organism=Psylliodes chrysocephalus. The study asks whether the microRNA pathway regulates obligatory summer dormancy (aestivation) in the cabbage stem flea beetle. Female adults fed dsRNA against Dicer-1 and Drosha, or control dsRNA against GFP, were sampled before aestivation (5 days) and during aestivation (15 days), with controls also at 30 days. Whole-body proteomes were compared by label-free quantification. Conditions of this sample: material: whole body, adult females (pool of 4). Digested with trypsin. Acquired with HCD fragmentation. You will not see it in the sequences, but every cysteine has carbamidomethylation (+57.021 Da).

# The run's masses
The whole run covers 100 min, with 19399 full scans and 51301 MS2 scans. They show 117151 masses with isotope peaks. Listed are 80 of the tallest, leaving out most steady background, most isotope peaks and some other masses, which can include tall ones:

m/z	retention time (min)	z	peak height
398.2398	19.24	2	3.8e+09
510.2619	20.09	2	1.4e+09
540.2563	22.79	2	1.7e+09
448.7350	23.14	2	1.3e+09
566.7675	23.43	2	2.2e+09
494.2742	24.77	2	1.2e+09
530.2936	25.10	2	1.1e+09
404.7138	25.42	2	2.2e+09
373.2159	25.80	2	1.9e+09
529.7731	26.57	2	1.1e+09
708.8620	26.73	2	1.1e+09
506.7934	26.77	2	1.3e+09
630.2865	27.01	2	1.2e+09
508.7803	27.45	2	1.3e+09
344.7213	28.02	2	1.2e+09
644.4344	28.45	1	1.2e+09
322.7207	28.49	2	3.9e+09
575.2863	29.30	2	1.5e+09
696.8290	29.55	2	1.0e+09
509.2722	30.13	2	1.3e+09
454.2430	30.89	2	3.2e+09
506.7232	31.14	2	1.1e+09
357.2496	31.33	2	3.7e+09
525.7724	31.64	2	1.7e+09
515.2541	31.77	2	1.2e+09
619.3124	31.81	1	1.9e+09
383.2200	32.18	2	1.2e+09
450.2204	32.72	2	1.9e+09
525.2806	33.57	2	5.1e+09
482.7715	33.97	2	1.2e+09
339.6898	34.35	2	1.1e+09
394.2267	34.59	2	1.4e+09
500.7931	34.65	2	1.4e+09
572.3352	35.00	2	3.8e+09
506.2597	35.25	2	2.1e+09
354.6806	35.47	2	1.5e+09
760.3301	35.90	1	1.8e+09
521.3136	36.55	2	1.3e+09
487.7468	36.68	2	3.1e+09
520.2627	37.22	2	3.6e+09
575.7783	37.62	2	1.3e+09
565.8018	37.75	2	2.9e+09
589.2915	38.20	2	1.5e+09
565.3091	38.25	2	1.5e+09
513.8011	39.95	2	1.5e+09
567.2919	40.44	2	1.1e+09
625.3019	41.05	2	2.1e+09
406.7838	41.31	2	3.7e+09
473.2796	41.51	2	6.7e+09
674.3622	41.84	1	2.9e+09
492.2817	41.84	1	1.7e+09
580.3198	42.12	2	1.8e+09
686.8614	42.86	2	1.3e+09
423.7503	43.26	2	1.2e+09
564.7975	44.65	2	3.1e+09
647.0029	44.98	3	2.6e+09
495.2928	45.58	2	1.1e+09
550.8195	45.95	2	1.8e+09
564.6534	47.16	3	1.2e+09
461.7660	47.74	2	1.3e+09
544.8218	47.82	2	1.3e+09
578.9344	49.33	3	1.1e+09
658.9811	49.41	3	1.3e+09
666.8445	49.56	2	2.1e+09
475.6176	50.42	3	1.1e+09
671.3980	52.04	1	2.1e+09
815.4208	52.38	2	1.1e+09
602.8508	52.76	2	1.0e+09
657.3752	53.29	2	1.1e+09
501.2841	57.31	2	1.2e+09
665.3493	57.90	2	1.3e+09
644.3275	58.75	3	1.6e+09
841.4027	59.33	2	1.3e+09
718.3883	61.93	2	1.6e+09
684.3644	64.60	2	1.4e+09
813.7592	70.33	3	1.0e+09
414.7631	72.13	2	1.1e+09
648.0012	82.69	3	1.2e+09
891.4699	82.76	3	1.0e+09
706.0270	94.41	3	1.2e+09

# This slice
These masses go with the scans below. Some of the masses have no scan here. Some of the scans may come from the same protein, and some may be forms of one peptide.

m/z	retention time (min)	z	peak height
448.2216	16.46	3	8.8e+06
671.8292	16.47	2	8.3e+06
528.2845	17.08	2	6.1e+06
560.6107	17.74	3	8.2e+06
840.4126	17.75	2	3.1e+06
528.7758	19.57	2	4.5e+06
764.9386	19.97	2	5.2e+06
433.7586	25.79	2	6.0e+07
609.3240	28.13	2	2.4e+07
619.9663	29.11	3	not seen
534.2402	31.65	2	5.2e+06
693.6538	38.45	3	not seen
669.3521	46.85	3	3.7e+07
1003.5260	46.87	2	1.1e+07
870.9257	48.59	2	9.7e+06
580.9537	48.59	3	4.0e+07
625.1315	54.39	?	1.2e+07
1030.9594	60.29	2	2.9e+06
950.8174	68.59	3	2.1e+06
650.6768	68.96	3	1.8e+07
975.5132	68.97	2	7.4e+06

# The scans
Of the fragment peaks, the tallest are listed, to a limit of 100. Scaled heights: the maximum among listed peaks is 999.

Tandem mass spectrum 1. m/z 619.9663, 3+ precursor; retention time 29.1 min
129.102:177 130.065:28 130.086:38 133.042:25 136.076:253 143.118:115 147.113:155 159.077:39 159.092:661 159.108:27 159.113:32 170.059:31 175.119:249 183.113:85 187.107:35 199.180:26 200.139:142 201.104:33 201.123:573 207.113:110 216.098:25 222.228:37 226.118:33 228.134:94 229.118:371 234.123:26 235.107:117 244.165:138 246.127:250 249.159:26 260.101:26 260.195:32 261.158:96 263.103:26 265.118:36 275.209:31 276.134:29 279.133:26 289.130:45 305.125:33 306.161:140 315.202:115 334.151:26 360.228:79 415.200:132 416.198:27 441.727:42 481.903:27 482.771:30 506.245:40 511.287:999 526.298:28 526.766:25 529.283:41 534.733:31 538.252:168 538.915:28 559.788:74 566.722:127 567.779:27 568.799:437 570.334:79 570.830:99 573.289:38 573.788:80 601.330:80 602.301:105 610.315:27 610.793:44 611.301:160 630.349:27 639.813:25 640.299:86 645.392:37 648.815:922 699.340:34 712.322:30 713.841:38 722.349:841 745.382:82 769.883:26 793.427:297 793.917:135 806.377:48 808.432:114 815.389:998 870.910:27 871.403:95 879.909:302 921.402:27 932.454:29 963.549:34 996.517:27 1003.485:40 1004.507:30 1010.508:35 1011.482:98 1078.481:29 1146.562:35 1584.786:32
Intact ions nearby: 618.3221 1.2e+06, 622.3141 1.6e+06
Peptide matches:
1. VEWFCN[Deamidated]GRPIQTGHR 99%
Annotated peaks: 511.287 -> y9++, 815.389 -> y13++, 648.815 -> y11++, 722.349 -> y12++, 159.092 -> immonium W, 201.123 -> a2, 568.799 -> y10++, 229.118 -> b2, 879.909 -> y14++, 175.119 -> y1, 415.200 -> b3, 871.403 -> y14-NH3++, 640.299 -> y11-NH3++, 806.377 -> y13-H2O++, 159.077 -> int. TG, 713.841 -> y12-NH3++, 482.771 -> y8++, 870.910 -> y14-H2O++, 481.903 -> y12+++, 639.813 -> y11-H2O++, 133.042 -> immonium C(cam)

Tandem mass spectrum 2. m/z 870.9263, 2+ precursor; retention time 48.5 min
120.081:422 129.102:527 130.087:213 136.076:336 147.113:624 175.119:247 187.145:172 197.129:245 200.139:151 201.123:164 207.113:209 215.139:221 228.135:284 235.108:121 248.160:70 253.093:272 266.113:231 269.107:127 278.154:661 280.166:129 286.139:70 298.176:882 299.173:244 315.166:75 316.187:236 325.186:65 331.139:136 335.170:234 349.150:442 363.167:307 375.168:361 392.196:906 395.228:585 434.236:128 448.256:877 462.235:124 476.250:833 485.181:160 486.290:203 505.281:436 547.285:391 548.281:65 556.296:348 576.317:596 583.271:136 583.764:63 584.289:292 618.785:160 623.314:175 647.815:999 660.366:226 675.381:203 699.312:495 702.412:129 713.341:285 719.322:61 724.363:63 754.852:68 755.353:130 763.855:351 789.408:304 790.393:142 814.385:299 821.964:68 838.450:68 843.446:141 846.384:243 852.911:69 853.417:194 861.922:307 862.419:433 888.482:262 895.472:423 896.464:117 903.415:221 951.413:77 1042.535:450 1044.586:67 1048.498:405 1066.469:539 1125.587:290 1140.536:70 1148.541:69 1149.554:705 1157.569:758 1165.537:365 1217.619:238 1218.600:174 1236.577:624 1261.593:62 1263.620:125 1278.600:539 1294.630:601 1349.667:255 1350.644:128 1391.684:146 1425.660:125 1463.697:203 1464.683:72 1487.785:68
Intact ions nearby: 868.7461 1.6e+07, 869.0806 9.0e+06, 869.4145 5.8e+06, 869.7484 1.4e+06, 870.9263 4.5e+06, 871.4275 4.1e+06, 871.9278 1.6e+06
Peptide matches:
1. LTTMHDFGYVALNMK 99%
Annotated peaks: 647.815 -> y11++, 392.196 -> y3, 298.176 -> b3-H2O, 1157.569 -> y10, 278.154 -> y2, 147.113 -> y1, 1236.577 -> b11, 1294.630 -> y11, 576.317 -> y5, 1066.469 -> b9, 129.102 -> y1-H2O, 699.312 -> b6, 1042.535 -> y9, 505.281 -> y4, 862.419 -> precursor-NH3++, 895.472 -> y8, 120.081 -> immonium F, 1165.537 -> b10, 375.168 -> y3-NH3, 763.855 -> y13++, 556.296 -> a5, 136.076 -> immonium Y, 861.922 -> precursor-H2O++, 814.385 -> y14++, 584.289 -> b5, 713.341 -> y12++, 228.135 -> int. LN, 253.093 -> int. HD, 1349.667 -> b12, 197.129 -> b2-H2O, 299.173 -> int. ALN, 846.384 -> b7, 316.187 -> b3, 903.415 -> b8, 215.139 -> b2, 130.087 -> y1-NH3, 675.381 -> y6, 1463.697 -> b13, 187.145 -> a2, 618.785 -> b11++, 485.181 -> int. TMHD, 200.139 -> int. LN-CO, 583.271 -> b10++, 755.353 -> y13-NH3++, 269.107 -> int. MH, 1425.660 -> y12, 1140.536 -> y10-NH3, 754.852 -> y13-H2O++, 838.450 -> y7

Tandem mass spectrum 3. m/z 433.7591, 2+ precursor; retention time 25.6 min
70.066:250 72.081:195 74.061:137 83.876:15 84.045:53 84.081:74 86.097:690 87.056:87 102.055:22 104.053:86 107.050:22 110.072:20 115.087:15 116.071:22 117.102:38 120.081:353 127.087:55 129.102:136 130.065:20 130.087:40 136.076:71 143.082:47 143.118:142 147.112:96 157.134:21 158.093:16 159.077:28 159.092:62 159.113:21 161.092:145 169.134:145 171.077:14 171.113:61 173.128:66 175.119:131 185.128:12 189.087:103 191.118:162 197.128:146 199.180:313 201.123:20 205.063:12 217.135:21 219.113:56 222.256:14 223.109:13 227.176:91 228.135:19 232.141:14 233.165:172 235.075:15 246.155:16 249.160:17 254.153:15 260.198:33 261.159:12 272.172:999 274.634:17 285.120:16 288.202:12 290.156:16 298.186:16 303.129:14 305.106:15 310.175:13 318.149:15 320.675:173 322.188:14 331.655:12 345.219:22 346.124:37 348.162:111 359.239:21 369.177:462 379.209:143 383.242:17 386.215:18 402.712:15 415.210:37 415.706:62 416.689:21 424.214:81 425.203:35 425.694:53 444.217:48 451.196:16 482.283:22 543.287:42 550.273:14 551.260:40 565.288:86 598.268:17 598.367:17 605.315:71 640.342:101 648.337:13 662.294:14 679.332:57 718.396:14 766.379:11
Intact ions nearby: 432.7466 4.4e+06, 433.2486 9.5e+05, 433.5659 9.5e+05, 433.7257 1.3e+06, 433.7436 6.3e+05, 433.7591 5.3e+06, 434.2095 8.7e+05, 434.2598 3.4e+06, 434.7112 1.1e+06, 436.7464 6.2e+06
Peptide matches:
1. LIPVGDPR 55%
Annotated peaks: 272.172 -> y2, 86.097 -> immonium L/I, 369.177 -> int. PVGD, 199.180 -> a2, 70.066 -> immonium P, 72.081 -> immonium V, 320.675 -> y6++, 175.119 -> y1, 640.342 -> y6, 227.176 -> b2, 444.217 -> y4, 543.287 -> y5, 158.093 -> y1-NH3

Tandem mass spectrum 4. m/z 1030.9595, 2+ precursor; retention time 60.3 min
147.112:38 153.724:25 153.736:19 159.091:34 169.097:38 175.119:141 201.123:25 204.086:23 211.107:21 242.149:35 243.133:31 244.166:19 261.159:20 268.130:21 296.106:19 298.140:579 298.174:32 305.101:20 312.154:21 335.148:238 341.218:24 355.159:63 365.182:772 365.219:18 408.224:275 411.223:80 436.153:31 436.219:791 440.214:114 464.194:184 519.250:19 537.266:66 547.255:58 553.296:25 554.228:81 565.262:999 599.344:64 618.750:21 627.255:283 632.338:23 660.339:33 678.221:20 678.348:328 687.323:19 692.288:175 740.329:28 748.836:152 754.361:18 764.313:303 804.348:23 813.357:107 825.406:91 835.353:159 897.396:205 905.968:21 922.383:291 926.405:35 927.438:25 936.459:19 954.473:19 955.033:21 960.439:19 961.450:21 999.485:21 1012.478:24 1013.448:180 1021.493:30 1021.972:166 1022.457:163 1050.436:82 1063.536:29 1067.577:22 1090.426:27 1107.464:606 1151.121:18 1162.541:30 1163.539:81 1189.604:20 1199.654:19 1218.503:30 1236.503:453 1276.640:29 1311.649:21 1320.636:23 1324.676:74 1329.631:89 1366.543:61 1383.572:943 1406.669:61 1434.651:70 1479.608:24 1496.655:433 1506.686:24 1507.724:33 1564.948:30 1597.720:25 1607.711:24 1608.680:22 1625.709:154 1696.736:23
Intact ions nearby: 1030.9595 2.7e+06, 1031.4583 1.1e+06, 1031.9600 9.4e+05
Peptide matches:
1. LN[Ammonia-loss]GPAEIFEGQSAHYECR 75%
Annotated peaks: 565.262 -> b6, 1383.572 -> y11, 436.219 -> b5, 365.182 -> b4, 1107.464 -> y9, 298.140 -> int. PAE, 1236.503 -> y10, 1496.655 -> y12, 678.348 -> b7, 764.313 -> y5, 922.383 -> y7, 627.255 -> y4, 408.224 -> a5, 335.148 -> y2, 897.396 -> y15++, 464.194 -> y3, 692.288 -> y11++, 1021.972 -> precursor-H2O++, 1022.457 -> precursor-NH3++, 835.353 -> y6, 1625.709 -> y13, 748.836 -> y12++, 175.119 -> y1, 813.357 -> y13++, 825.406 -> b8, 1050.436 -> y8, 554.228 -> y9++, 411.223 -> int. PAEI, 1434.651 -> b14, 537.266 -> a6, 355.159 -> int. GPAE, 1366.543 -> y11-NH3, 1406.669 -> a14, 547.255 -> b6-H2O, 169.097 -> int. PA, 660.339 -> b7-H2O, 243.133 -> int. EI, 1218.503 -> y10-H2O, 740.329 -> y12-NH3++, 1090.426 -> y9-NH3, 1597.720 -> b15, 1607.711 -> y13-H2O, 1479.608 -> y12-NH3, 804.348 -> y13-H2O++, 1696.736 -> y14, 1608.680 -> y13-NH3, 618.750 -> y10++, 211.107 -> b2, 268.130 -> b3, 261.159 -> int. IF, 936.459 -> b9-H2O, 954.473 -> b9

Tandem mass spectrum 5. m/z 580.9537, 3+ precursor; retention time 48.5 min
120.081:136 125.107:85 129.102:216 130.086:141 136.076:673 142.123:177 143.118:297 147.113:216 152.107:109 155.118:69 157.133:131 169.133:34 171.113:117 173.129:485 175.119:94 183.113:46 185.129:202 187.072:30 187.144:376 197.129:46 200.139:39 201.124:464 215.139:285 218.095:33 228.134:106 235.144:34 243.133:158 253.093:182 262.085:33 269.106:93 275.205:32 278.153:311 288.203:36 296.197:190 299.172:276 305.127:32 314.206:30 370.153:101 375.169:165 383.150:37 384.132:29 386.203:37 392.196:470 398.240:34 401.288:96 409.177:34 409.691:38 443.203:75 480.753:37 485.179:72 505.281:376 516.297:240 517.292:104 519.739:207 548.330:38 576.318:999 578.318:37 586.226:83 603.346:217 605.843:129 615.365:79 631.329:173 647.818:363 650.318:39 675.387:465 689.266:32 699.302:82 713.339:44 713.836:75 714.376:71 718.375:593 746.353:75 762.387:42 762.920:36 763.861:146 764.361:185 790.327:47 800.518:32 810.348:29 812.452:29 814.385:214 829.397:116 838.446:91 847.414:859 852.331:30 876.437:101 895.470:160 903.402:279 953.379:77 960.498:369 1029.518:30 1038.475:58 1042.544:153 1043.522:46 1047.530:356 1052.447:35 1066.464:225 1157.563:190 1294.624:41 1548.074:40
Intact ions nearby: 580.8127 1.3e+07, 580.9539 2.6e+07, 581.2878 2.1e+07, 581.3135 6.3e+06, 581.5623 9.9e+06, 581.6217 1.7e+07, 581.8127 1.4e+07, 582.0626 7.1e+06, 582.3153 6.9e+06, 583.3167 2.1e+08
Same neutral mass as scan 2, in a different charge state and at about the same time. Recurring here: that scan's y8, y9, y10, y11, y11++, y12++, y13++ and y14++.
Peptide matches:
1. LTTMHDFGYVALNMK 99%
Annotated peaks: 576.318 -> y5, 136.076 -> immonium Y, 392.196 -> y3, 675.387 -> y6, 187.144 -> a2, 505.281 -> y4, 647.818 -> y11++, 278.153 -> y2, 143.118 -> int. VA-CO, 215.139 -> b2, 903.402 -> b8, 299.172 -> int. ALN, 1066.464 -> b9, 129.102 -> y1-H2O, 147.113 -> y1, 814.385 -> y14++, 185.129 -> int. AL, 1157.563 -> y10, 764.361 -> y13++ isotope, 253.093 -> int. HD, 375.169 -> y3-NH3, 895.470 -> y8, 1042.544 -> y9, 763.861 -> y13++, 130.086 -> y1-NH3, 120.081 -> immonium F, 157.133 -> int. AL-CO, 171.113 -> int. VA, 228.134 -> int. LN, 370.153 -> int. TMH, 269.106 -> int. MH, 838.446 -> y7, 713.836 -> y12++ isotope, 443.203 -> b8-H2O++, 485.179 -> int. TMHD, 1038.475 -> a9, 197.129 -> b2-H2O, 713.339 -> y12++, 1294.624 -> y11, 200.139 -> int. LN-CO, 398.240 -> int. VALN, 384.132 -> int. MHD

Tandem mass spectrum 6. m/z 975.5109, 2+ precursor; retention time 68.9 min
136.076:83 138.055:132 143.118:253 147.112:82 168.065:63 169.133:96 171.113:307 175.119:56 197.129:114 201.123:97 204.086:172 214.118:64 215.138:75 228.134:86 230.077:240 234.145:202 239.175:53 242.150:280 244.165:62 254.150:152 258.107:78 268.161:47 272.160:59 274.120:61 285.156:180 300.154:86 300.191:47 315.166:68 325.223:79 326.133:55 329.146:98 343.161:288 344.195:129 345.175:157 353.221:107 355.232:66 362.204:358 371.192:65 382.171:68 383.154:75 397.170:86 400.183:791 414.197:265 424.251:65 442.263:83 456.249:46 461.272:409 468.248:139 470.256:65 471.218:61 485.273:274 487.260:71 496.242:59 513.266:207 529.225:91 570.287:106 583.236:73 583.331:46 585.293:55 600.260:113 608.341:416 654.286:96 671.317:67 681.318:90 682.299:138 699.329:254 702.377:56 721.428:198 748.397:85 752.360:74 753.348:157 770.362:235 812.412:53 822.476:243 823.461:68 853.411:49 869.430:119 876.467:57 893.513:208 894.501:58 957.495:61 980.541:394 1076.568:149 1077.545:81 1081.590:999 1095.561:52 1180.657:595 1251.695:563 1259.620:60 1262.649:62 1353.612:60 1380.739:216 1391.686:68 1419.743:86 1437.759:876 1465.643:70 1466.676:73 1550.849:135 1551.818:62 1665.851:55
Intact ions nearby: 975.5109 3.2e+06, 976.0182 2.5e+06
Peptide matches:
1. AVNDLGEAVTSATLFVQSK 99%
Annotated peaks: 1081.590 -> y10, 1437.759 -> y14, 400.183 -> b4, 1180.657 -> y11, 1251.695 -> y12, 608.341 -> y5, 461.272 -> y4, 980.541 -> y9, 362.204 -> y3, 171.113 -> b2, 343.161 -> int. NDL, 485.273 -> a5, 699.329 -> b7, 143.118 -> a2, 822.476 -> y7, 230.077 -> int. ND, 770.362 -> b8, 1380.739 -> y13, 893.513 -> y8, 513.266 -> b5, 234.145 -> y2, 721.428 -> y6, 285.156 -> b3, 753.348 -> b8-NH3, 345.175 -> y3-NH3, 254.150 -> int. AVT-H2O, 682.299 -> b7-NH3, 1550.849 -> y15, 344.195 -> y3-H2O, 869.430 -> b9, 197.129 -> int. TL-H2O, 570.287 -> b6, 329.146 -> int. VND, 201.123 -> int. VT, 681.318 -> b7-H2O, 228.134 -> int. VQ, 300.154 -> int. LGE, 1419.743 -> y14-H2O, 147.112 -> y1, 258.107 -> int. GEA, 215.138 -> int. TL, 383.154 -> b4-NH3, 752.360 -> b8-H2O, 315.166 -> int. VQS, 382.171 -> b4-H2O, 371.192 -> int. LGEA, 214.118 -> int. VN, 496.242 -> b5-NH3, 272.160 -> int. AVT

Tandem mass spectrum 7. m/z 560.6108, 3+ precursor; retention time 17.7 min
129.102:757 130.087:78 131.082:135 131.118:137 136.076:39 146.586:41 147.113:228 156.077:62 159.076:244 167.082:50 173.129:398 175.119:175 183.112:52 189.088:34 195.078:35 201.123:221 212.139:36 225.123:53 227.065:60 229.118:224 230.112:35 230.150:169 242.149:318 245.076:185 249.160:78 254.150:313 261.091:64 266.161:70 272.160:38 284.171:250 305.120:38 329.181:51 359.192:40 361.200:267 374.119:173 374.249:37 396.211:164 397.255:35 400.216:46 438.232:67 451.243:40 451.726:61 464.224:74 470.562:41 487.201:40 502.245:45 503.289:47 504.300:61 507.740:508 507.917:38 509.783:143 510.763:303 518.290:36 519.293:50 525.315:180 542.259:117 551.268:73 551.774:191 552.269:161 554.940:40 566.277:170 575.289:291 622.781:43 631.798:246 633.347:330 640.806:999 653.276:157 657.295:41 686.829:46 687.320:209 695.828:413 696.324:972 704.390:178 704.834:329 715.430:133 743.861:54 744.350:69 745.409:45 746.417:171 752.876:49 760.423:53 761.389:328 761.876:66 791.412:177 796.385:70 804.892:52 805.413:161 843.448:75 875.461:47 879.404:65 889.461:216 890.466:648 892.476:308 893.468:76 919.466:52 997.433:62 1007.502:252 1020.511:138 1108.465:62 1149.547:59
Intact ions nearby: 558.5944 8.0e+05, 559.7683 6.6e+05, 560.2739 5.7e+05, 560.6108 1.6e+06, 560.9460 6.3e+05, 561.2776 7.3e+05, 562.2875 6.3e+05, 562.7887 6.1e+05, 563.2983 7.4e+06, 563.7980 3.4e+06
Peptide matches:
1. ASLQMETQHEGALHK 99%
Annotated peaks: 640.806 -> y11++, 696.324 -> y12-NH3++, 129.102 -> y1-H2O, 695.828 -> y12-H2O++, 173.129 -> int. SL-CO, 704.834 -> y12++, 242.149 -> int. LQ, 254.150 -> b3-H2O, 510.763 -> y9++, 575.289 -> y10++, 284.171 -> y2, 631.798 -> y11-H2O++, 159.076 -> b2, 147.113 -> y1, 201.123 -> int. SL, 525.315 -> y5, 791.412 -> y7, 566.277 -> y10-H2O++, 396.211 -> y7++, 1020.511 -> y9, 131.082 -> a2, 130.087 -> y1-NH3, 266.161 -> y2-H2O, 796.385 -> y14-NH3++, 261.091 -> int. ME, 451.726 -> y8-NH3++, 1149.547 -> y10, 804.892 -> y14++, 183.112 -> int. SL-H2O, 919.466 -> y8, 329.181 -> int. SLQ, 400.216 -> b4, 502.245 -> y9-NH3++, 554.940 -> precursor-NH3+++, 507.917 -> y13+++, 272.160 -> b3, 397.255 -> y3, 230.112 -> int. TQ

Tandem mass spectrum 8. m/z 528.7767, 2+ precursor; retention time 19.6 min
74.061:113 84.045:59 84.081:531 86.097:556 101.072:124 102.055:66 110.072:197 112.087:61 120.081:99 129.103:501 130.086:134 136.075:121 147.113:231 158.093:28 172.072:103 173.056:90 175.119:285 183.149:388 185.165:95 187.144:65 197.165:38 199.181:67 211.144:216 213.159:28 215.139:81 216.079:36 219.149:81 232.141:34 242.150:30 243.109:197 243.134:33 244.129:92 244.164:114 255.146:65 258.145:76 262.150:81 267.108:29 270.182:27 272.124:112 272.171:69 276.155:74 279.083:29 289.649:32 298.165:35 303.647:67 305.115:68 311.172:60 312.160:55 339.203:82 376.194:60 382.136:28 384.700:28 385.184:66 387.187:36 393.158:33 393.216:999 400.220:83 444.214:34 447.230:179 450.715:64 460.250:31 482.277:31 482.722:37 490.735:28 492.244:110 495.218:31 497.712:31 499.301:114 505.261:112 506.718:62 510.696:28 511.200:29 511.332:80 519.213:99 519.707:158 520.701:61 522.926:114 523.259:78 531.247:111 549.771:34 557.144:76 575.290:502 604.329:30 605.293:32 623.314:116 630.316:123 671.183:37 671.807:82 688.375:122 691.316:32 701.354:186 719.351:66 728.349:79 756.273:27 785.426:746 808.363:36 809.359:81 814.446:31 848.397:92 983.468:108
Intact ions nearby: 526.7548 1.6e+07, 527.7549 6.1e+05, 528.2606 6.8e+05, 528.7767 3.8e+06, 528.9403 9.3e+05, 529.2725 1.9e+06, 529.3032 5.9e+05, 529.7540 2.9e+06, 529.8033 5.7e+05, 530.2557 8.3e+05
Peptide matches:
1. N[Deamidated]GVPIQASNR 95%
Annotated peaks: 393.216 -> y7++, 785.426 -> y7, 86.097 -> immonium L/I, 575.290 -> y5, 175.119 -> y1, 447.230 -> y4, 101.072 -> immonium Q, 688.375 -> y6, 272.124 -> b3, 244.129 -> a3, 173.056 -> b2, 400.220 -> int. IQAS, 339.203 -> int. PIQ, 112.087 -> immonium R-NH3, 376.194 -> y3, 84.045 -> immonium Q-NH3, 384.700 -> y7-NH3++, 158.093 -> y1-NH3

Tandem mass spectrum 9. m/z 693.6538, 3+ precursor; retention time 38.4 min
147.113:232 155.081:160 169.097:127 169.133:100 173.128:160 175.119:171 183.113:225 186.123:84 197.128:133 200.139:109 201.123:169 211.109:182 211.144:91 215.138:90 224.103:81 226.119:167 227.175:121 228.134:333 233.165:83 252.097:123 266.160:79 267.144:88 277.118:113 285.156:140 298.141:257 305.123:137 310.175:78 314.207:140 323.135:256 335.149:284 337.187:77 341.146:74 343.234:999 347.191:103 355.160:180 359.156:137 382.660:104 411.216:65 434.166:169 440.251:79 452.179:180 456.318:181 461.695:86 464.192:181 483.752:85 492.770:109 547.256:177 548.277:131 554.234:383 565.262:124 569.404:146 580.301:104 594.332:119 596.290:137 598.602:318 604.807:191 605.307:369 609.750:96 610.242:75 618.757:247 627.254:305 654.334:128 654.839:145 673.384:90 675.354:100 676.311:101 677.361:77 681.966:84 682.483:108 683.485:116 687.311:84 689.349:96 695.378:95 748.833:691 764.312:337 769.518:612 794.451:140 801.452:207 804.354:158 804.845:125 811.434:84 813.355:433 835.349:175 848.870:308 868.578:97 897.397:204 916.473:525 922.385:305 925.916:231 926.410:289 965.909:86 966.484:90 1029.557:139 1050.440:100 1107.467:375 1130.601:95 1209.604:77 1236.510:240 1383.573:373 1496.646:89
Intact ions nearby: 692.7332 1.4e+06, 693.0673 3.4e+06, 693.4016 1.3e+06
Peptide matches:
1. LNGPAEIFEGQSAHYECR selected as M+1 99%
Annotated peaks: 748.833 -> y12++, 813.355 -> y13++, 554.234 -> y9++, 1107.467 -> y9, 1383.573 -> y11, 764.312 -> y5, 228.134 -> b2, 598.602 -> y15+++, 848.870 -> y14++, 627.254 -> y4, 922.385 -> y7, 926.410 -> y16++ isotope, 335.149 -> y2, 298.141 -> int. PAE, 618.757 -> y10++, 1236.510 -> y10, 925.916 -> y16++, 897.397 -> y15++, 211.109 -> b2-NH3, 464.192 -> y3, 355.160 -> int. GPAE, 835.349 -> y6, 175.119 -> y1, 226.119 -> int. GPA, 155.081 -> int. GP, 804.354 -> y13-H2O++, 285.156 -> b3, 305.123 -> y4-H2O++, 169.097 -> int. PA, 804.845 -> y13-NH3++, 565.262 -> b6-NH3, 277.118 -> int. FE, 200.139 -> a2, 382.660 -> y5++, 1050.440 -> y8, 609.750 -> y10-H2O++, 695.378 -> b7, 1496.646 -> y12, 267.144 -> b3-H2O, 461.695 -> y7++, 687.311 -> precursor-H2O+++, 677.361 -> b7-H2O, 610.242 -> y10-NH3++

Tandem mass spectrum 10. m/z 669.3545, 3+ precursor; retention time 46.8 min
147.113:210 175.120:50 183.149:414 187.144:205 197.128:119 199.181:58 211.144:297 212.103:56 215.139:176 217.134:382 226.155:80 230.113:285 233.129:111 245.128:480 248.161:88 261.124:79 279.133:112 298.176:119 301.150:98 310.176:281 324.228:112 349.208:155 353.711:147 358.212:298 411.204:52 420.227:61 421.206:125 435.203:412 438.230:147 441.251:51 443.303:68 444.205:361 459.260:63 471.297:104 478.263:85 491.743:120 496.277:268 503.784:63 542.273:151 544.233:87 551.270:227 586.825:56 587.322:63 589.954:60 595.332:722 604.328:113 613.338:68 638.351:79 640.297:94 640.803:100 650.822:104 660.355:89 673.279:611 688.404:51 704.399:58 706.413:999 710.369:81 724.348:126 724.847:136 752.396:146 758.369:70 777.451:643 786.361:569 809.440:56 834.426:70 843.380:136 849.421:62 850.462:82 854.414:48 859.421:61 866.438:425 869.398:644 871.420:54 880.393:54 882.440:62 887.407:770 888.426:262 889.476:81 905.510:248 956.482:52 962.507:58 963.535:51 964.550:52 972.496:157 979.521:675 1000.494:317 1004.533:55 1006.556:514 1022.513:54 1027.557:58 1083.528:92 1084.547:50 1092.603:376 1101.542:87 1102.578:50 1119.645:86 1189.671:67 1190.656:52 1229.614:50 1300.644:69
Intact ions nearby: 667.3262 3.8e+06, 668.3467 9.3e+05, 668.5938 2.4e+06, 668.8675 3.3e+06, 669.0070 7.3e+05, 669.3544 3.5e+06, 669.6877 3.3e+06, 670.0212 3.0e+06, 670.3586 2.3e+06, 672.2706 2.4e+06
Peptide matches:
1. REEEEITITQAPIFTTK 99%
Annotated peaks: 706.413 -> y6, 887.407 -> b7, 869.398 -> b7-H2O, 777.451 -> y7, 673.279 -> b5, 786.361 -> b6, 1006.556 -> y9, 183.149 -> int. PI-CO, 435.203 -> b7-H2O++, 444.205 -> b7++, 1000.494 -> b8, 358.212 -> int. PIF, 211.144 -> int. PI, 230.113 -> int. TQ, 496.277 -> y4, 905.510 -> y8, 551.270 -> b9++, 147.113 -> y1, 187.144 -> int. IT-CO, 215.139 -> int. IT, 972.496 -> a8, 349.208 -> y3, 542.273 -> b9-H2O++, 353.711 -> y6++, 491.743 -> b8-H2O++, 197.128 -> int. IT-H2O, 650.822 -> b11++, 301.150 -> int. TQA, 1083.528 -> b9-H2O, 248.161 -> y2, 1101.542 -> b9, 544.233 -> b4, 1119.645 -> y10, 478.263 -> y4-H2O, 758.369 -> a6, 1300.644 -> b11, 503.784 -> y9++, 459.260 -> int. PIFT, 859.421 -> a7, 212.103 -> int. TQ-H2O, 688.404 -> y6-H2O

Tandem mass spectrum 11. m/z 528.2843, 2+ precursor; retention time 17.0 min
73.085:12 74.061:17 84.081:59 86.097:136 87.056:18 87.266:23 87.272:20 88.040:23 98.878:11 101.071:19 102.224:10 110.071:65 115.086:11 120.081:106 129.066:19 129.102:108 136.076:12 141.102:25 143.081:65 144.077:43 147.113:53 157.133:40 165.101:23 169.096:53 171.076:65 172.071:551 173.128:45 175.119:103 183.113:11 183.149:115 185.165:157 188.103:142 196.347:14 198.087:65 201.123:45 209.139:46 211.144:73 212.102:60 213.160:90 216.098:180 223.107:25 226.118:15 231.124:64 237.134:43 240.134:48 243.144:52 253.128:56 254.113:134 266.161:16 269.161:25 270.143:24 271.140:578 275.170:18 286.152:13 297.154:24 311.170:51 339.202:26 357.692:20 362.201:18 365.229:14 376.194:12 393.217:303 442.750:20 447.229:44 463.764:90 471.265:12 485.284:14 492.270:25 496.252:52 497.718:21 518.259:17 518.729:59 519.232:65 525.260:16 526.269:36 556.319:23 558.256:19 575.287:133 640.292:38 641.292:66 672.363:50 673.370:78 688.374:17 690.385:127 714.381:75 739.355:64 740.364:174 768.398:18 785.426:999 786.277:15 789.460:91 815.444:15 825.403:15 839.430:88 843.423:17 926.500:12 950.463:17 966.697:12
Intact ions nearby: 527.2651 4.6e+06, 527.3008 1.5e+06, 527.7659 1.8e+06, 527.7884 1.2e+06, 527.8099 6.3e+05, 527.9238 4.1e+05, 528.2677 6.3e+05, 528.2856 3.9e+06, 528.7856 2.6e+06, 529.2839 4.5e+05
Relative to scan 8, this peptide measures about 0.98 Da lighter. The peaks in common include scan 8's y1, y3, y4, y5, y6, y7 and y7++. Moved by the same mass: scan 8's b2 to 172.071, b3 to 271.140.
Peptide matches:
1. NGVPIQASNR 99%
Annotated peaks: 785.426 -> y7, 271.140 -> b3, 172.071 -> b2, 393.217 -> y7++, 86.097 -> immonium L/I, 254.113 -> b3-NH3, 575.287 -> y5, 183.149 -> int. PI-CO, 175.119 -> y1, 211.144 -> int. PI, 253.128 -> b3-H2O, 243.144 -> a3, 447.229 -> y4, 144.077 -> a2, 339.202 -> int. PIQ, 442.750 -> y8++, 101.071 -> immonium Q, 87.056 -> a1, 768.398 -> y7-NH3, 688.374 -> y6, 471.265 -> y9++, 376.194 -> y3

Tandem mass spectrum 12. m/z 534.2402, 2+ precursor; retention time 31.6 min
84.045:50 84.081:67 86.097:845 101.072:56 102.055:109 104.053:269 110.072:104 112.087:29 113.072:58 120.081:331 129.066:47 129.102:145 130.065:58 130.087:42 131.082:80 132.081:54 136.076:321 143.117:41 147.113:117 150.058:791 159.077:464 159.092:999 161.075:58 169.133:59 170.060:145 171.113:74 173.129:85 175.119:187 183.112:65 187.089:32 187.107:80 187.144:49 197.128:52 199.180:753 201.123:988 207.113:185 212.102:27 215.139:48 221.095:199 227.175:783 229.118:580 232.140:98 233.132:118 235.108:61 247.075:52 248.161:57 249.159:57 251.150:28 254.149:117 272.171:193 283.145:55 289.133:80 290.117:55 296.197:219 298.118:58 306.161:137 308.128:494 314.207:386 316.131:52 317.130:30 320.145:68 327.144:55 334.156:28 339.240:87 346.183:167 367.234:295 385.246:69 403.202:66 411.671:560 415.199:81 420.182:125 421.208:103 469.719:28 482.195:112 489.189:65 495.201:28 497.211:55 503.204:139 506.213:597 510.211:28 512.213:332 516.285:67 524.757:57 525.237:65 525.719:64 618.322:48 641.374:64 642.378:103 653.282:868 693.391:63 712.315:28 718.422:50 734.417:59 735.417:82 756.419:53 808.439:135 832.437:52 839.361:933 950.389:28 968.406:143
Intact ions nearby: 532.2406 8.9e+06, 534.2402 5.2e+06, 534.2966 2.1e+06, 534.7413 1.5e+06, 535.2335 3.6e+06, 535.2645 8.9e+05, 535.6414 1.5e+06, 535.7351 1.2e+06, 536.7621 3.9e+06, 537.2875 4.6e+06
Relative to scan 1, this peptide measures about 790.41 Da lighter. The peaks in common include that scan's b2, b3 and y1. Moved by the same mass, divided by the ion's charge: scan 1's y12++ to 327.144 (y5++ here), y13++ to 420.182 (y6++ here).
Peptide matches:
1. VEWFCNGR 99%
Annotated peaks: 159.092 -> immonium W, 201.123 -> a2, 839.361 -> y6, 653.282 -> y5, 506.213 -> y4, 229.118 -> b2, 411.671 -> y6-NH3++, 120.081 -> immonium F, 175.119 -> y1, 346.183 -> y3, 968.406 -> y7, 420.182 -> y6++, 102.055 -> immonium E, 232.140 -> y2, 415.199 -> b3, 489.189 -> y4-NH3, 525.237 -> precursor-H2O++, 327.144 -> y5++, 84.045 -> immonium E-H2O, 112.087 -> immonium R-NH3, 950.389 -> y7-H2O

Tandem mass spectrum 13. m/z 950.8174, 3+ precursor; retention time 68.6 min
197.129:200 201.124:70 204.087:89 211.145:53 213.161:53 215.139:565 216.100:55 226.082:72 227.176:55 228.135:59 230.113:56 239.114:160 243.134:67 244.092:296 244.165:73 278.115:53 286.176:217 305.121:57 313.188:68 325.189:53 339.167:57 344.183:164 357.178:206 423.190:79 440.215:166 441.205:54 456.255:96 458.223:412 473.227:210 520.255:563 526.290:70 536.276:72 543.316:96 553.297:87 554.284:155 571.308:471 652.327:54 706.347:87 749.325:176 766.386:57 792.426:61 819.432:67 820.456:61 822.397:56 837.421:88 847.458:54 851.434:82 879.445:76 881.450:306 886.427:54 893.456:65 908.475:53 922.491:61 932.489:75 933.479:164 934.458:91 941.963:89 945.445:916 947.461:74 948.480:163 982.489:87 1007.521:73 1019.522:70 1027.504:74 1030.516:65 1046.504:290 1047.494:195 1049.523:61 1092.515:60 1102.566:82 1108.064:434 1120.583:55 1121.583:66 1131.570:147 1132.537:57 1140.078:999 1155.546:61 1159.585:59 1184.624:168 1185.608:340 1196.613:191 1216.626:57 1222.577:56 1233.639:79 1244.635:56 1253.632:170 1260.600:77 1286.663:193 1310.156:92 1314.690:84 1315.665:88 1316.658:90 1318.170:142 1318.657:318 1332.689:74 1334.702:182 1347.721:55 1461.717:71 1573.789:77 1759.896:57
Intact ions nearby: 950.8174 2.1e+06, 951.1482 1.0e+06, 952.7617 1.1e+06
Peptide matches:
1. TIENLPEGLTAHLEATLTPVNDPTM[Oxidation]R selected as M+1 98%
Annotated peaks: 1140.078 -> y21++, 945.445 -> y8, 215.139 -> b2, 520.255 -> y4, 571.308 -> b5, 1108.064 -> b21++, 458.223 -> b4, 881.450 -> y8-CH4SO, 244.092 -> int. EN, 1046.504 -> y9, 286.176 -> int. LTA, 473.227 -> y8++, 357.178 -> int. IEN, 197.129 -> b2-H2O, 1196.613 -> y22++, 749.325 -> y6, 1253.632 -> y23++, 440.215 -> b4-H2O, 344.183 -> b3, 554.284 -> b5-NH3, 1131.570 -> y21-NH3++, 1318.170 -> y24++, 543.316 -> a5, 456.255 -> y4-CH4SO, 941.963 -> y17++, 837.421 -> b16-NH3++, 553.297 -> b5-H2O, 982.489 -> y9-CH4SO, 1573.789 -> y14, 226.082 -> int. EN-H2O, 243.134 -> int. IE, 1121.583 -> b11-H2O, 1159.585 -> y10, 228.135 -> int. NL, 339.167 -> int. IEN-H2O, 1244.635 -> y23-H2O++, 216.100 -> int. EN-CO, 441.205 -> b4-NH3, 325.189 -> int. NLP, 211.145 -> int. LP

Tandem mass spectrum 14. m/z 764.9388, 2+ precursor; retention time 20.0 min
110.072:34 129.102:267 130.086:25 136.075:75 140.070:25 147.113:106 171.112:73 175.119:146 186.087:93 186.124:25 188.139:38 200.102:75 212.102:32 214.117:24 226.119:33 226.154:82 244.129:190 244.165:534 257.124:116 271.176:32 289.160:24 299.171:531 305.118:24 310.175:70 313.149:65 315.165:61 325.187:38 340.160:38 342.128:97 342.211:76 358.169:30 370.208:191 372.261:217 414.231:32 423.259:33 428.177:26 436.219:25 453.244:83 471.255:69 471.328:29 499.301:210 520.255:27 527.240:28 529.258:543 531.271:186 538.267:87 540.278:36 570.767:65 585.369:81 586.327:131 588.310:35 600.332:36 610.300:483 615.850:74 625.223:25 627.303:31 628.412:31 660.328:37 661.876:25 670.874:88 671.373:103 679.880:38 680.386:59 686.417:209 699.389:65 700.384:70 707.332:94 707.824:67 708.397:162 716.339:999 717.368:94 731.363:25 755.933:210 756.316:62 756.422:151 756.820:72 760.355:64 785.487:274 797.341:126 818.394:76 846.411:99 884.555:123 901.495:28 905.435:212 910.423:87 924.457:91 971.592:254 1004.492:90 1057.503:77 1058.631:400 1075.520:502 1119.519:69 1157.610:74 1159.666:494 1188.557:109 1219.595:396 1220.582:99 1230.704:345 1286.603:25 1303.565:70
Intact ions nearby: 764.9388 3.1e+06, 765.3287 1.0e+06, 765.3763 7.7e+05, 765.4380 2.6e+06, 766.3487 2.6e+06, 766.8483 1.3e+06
Peptide matches:
1. IGQATSSVVTNVKPK 99%
Annotated peaks: 244.165 -> y2, 299.171 -> b3, 1159.666 -> y11, 1230.704 -> y12, 785.487 -> y7, 129.102 -> y1-H2O, 971.592 -> y9, 372.261 -> y3, 755.933 -> precursor-H2O++, 686.417 -> y6, 370.208 -> b4, 708.397 -> y14++, 756.422 -> precursor-NH3++, 884.555 -> y8, 257.124 -> int. GQA, 147.113 -> y1, 671.373 -> y13-NH3++, 186.087 -> int. GQ, 670.874 -> y13-H2O++, 453.244 -> b5-H2O, 226.154 -> y2-H2O, 585.369 -> y5, 342.211 -> a4, 200.102 -> int. QA, 615.850 -> y12++, 1157.610 -> b12, 171.112 -> b2, 471.255 -> b5, 699.389 -> y14-H2O++, 315.165 -> int. VTN, 680.386 -> y13++ isotope, 679.880 -> y13++, 540.278 -> b6-H2O, 271.176 -> a3, 414.231 -> int. VVTN, 627.303 -> b7-H2O, 358.169 -> int. GQAT, 471.328 -> y4, 186.124 -> int. NV-CO, 130.086 -> y1-NH3, 214.117 -> int. NV

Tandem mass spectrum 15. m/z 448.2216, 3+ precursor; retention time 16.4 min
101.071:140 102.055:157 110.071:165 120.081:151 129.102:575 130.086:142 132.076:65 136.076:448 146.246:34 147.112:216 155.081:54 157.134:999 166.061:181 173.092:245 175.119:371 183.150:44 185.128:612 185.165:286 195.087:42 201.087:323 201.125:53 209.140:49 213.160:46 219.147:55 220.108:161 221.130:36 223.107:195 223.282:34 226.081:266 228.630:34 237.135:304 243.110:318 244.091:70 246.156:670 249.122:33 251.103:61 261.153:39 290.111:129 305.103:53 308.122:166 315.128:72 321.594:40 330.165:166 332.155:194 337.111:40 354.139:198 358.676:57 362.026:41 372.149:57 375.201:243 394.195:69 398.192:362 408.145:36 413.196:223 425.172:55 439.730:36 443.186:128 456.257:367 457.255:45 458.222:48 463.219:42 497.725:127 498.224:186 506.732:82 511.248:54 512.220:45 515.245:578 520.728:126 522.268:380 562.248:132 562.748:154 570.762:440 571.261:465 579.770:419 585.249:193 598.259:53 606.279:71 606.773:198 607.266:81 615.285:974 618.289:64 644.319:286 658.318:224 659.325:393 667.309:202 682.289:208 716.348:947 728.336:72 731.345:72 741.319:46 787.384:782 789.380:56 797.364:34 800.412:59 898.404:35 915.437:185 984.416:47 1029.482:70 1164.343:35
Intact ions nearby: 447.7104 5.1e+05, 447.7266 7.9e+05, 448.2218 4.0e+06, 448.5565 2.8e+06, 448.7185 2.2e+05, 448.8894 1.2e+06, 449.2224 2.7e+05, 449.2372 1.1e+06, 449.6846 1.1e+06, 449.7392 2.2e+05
Peptide matches:
1. IAENQAGHFEAR 99%
Annotated peaks: 157.134 -> a2, 615.285 -> y11++, 716.348 -> y6, 787.384 -> y7, 246.156 -> y2, 185.128 -> b2, 515.245 -> y9++, 571.261 -> y10-NH3++, 570.762 -> y10-H2O++, 579.770 -> y10++, 659.325 -> y5, 522.268 -> y4, 175.119 -> y1, 201.087 -> int. AE, 243.110 -> int. NQ, 226.081 -> int. EN-H2O, 173.092 -> int. AE-CO, 375.201 -> y3, 413.196 -> int. AGHF, 667.309 -> b7-NH3, 606.773 -> y11-NH3++, 354.139 -> int. ENQ-H2O, 915.437 -> y8, 330.165 -> y5++, 110.071 -> immonium H, 102.055 -> immonium E, 120.081 -> immonium F, 101.071 -> immonium Q, 443.186 -> int. AENQ, 506.732 -> y9-NH3++, 315.128 -> int. AEN, 606.279 -> y11-H2O++, 244.091 -> int. EN, 1029.482 -> y9, 394.195 -> y7++, 358.676 -> y6++, 372.149 -> int. ENQ, 458.222 -> y8++, 195.087 -> int. GH, 898.404 -> y8-NH3

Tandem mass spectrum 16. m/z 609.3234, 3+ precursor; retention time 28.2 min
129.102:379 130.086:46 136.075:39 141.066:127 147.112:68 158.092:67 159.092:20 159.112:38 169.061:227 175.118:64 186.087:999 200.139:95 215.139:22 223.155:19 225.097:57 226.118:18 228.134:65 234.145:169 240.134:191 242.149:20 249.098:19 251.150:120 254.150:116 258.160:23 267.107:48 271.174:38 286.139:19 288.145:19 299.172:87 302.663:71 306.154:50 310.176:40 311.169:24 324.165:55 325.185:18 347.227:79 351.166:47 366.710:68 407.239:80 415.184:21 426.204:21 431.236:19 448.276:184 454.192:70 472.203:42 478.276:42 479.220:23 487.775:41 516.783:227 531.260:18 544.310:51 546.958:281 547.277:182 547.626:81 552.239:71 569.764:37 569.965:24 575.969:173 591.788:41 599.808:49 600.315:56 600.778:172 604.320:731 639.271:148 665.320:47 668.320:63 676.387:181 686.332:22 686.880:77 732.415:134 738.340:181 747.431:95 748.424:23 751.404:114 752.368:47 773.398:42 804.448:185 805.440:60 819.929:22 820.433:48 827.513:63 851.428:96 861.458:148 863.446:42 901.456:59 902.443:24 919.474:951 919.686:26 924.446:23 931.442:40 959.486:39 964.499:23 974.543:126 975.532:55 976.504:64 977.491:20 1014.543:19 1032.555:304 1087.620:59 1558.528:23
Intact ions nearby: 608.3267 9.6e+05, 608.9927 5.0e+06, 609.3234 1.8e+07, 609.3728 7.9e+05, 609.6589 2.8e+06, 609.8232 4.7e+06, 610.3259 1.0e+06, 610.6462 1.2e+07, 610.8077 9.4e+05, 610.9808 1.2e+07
Peptide matches:
1. VSHEDAVILEKPQFGR selected as M+1 99%
Annotated peaks: 604.320 -> y5, 546.958 -> y14+++, 547.277 -> b10++, 738.340 -> b7, 575.969 -> y15+++, 861.458 -> y7, 639.271 -> b6, 732.415 -> y6, 974.543 -> y8, 751.404 -> y13++, 851.428 -> b8, 686.880 -> y12++, 302.663 -> y5++, 366.710 -> y6++, 158.092 -> y1-NH3, 175.118 -> y1, 1087.620 -> y9, 324.165 -> b3, 544.310 -> y9++, 306.154 -> b3-H2O, 820.433 -> y14++ isotope, 863.446 -> y15++, 487.775 -> y8++, 159.112 -> a2, 964.499 -> b9, 819.929 -> y14++, 415.184 -> int. EDAV, 286.139 -> int. DAV, 431.236 -> y7++

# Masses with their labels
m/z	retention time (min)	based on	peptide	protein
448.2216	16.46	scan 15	IAENQAGHFEAR	Titin (A0A9P0D1M7)
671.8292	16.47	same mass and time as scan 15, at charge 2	IAENQAGHFEAR	Titin (A0A9P0D1M7)
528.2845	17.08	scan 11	NGVPIQASNR	Titin (A0A9P0D1M7)
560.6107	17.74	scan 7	ASLQMETQHEGALHK	Titin (A0A9P0D1M7)
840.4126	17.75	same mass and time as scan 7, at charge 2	ASLQMETQHEGALHK	Titin (A0A9P0D1M7)
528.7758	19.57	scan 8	N[Deamidated]GVPIQASNR	Titin (A0A9P0D1M7)
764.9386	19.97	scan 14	IGQATSSVVTNVKPK	Titin (A0A9P0D1M7)
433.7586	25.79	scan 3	LIPVGDPR (uncertain)	Titin (A0A9P0D1M7), if the peptide is right
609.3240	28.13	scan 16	VSHEDAVILEKPQFGR selected as M+1	Titin (A0A9P0D1M7)
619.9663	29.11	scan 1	VEWFCN[Deamidated]GRPIQTGHR	Titin (A0A9P0D1M7)
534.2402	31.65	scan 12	VEWFCNGR	Titin (A0A9P0D1M7)
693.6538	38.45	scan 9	LNGPAEIFEGQSAHYECR selected as M+1	Titin (A0A9P0D1M7)
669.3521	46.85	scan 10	REEEEITITQAPIFTTK	Titin (A0A9P0D1M7)
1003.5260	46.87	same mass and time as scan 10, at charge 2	REEEEITITQAPIFTTK	Titin (A0A9P0D1M7)
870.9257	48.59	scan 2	LTTMHDFGYVALNMK	Titin (A0A9P0D1M7)
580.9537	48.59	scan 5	LTTMHDFGYVALNMK	Titin (A0A9P0D1M7)
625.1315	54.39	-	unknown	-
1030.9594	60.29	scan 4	LN[Ammonia-loss]GPAEIFEGQSAHYECR (uncertain)	Titin (A0A9P0D1M7), if the peptide is right
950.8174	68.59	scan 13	TIENLPEGLTAHLEATLTPVNDPTM[Oxidation]R selected as M+1	Titin (A0A9P0D1M7)
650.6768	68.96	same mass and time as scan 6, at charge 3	AVNDLGEAVTSATLFVQSK	Titin (A0A9P0D1M7)
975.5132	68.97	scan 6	AVNDLGEAVTSATLFVQSK	Titin (A0A9P0D1M7)

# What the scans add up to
- Scans 1, 2, 5, 6, 7, 8, 9, 10, 11, 12, 13, 14, 15 and 16: 12 peptides of Titin (PSYICH_LOCUS13344, A0A9P0D1M7). These scans cover residues 1682-1693, 1709-1733, 1747-1780, 1793-1827, 1885-1899, 1927-1942 and 1946-1986 of its 4818 residues. Scans 3 and 4 may belong here too.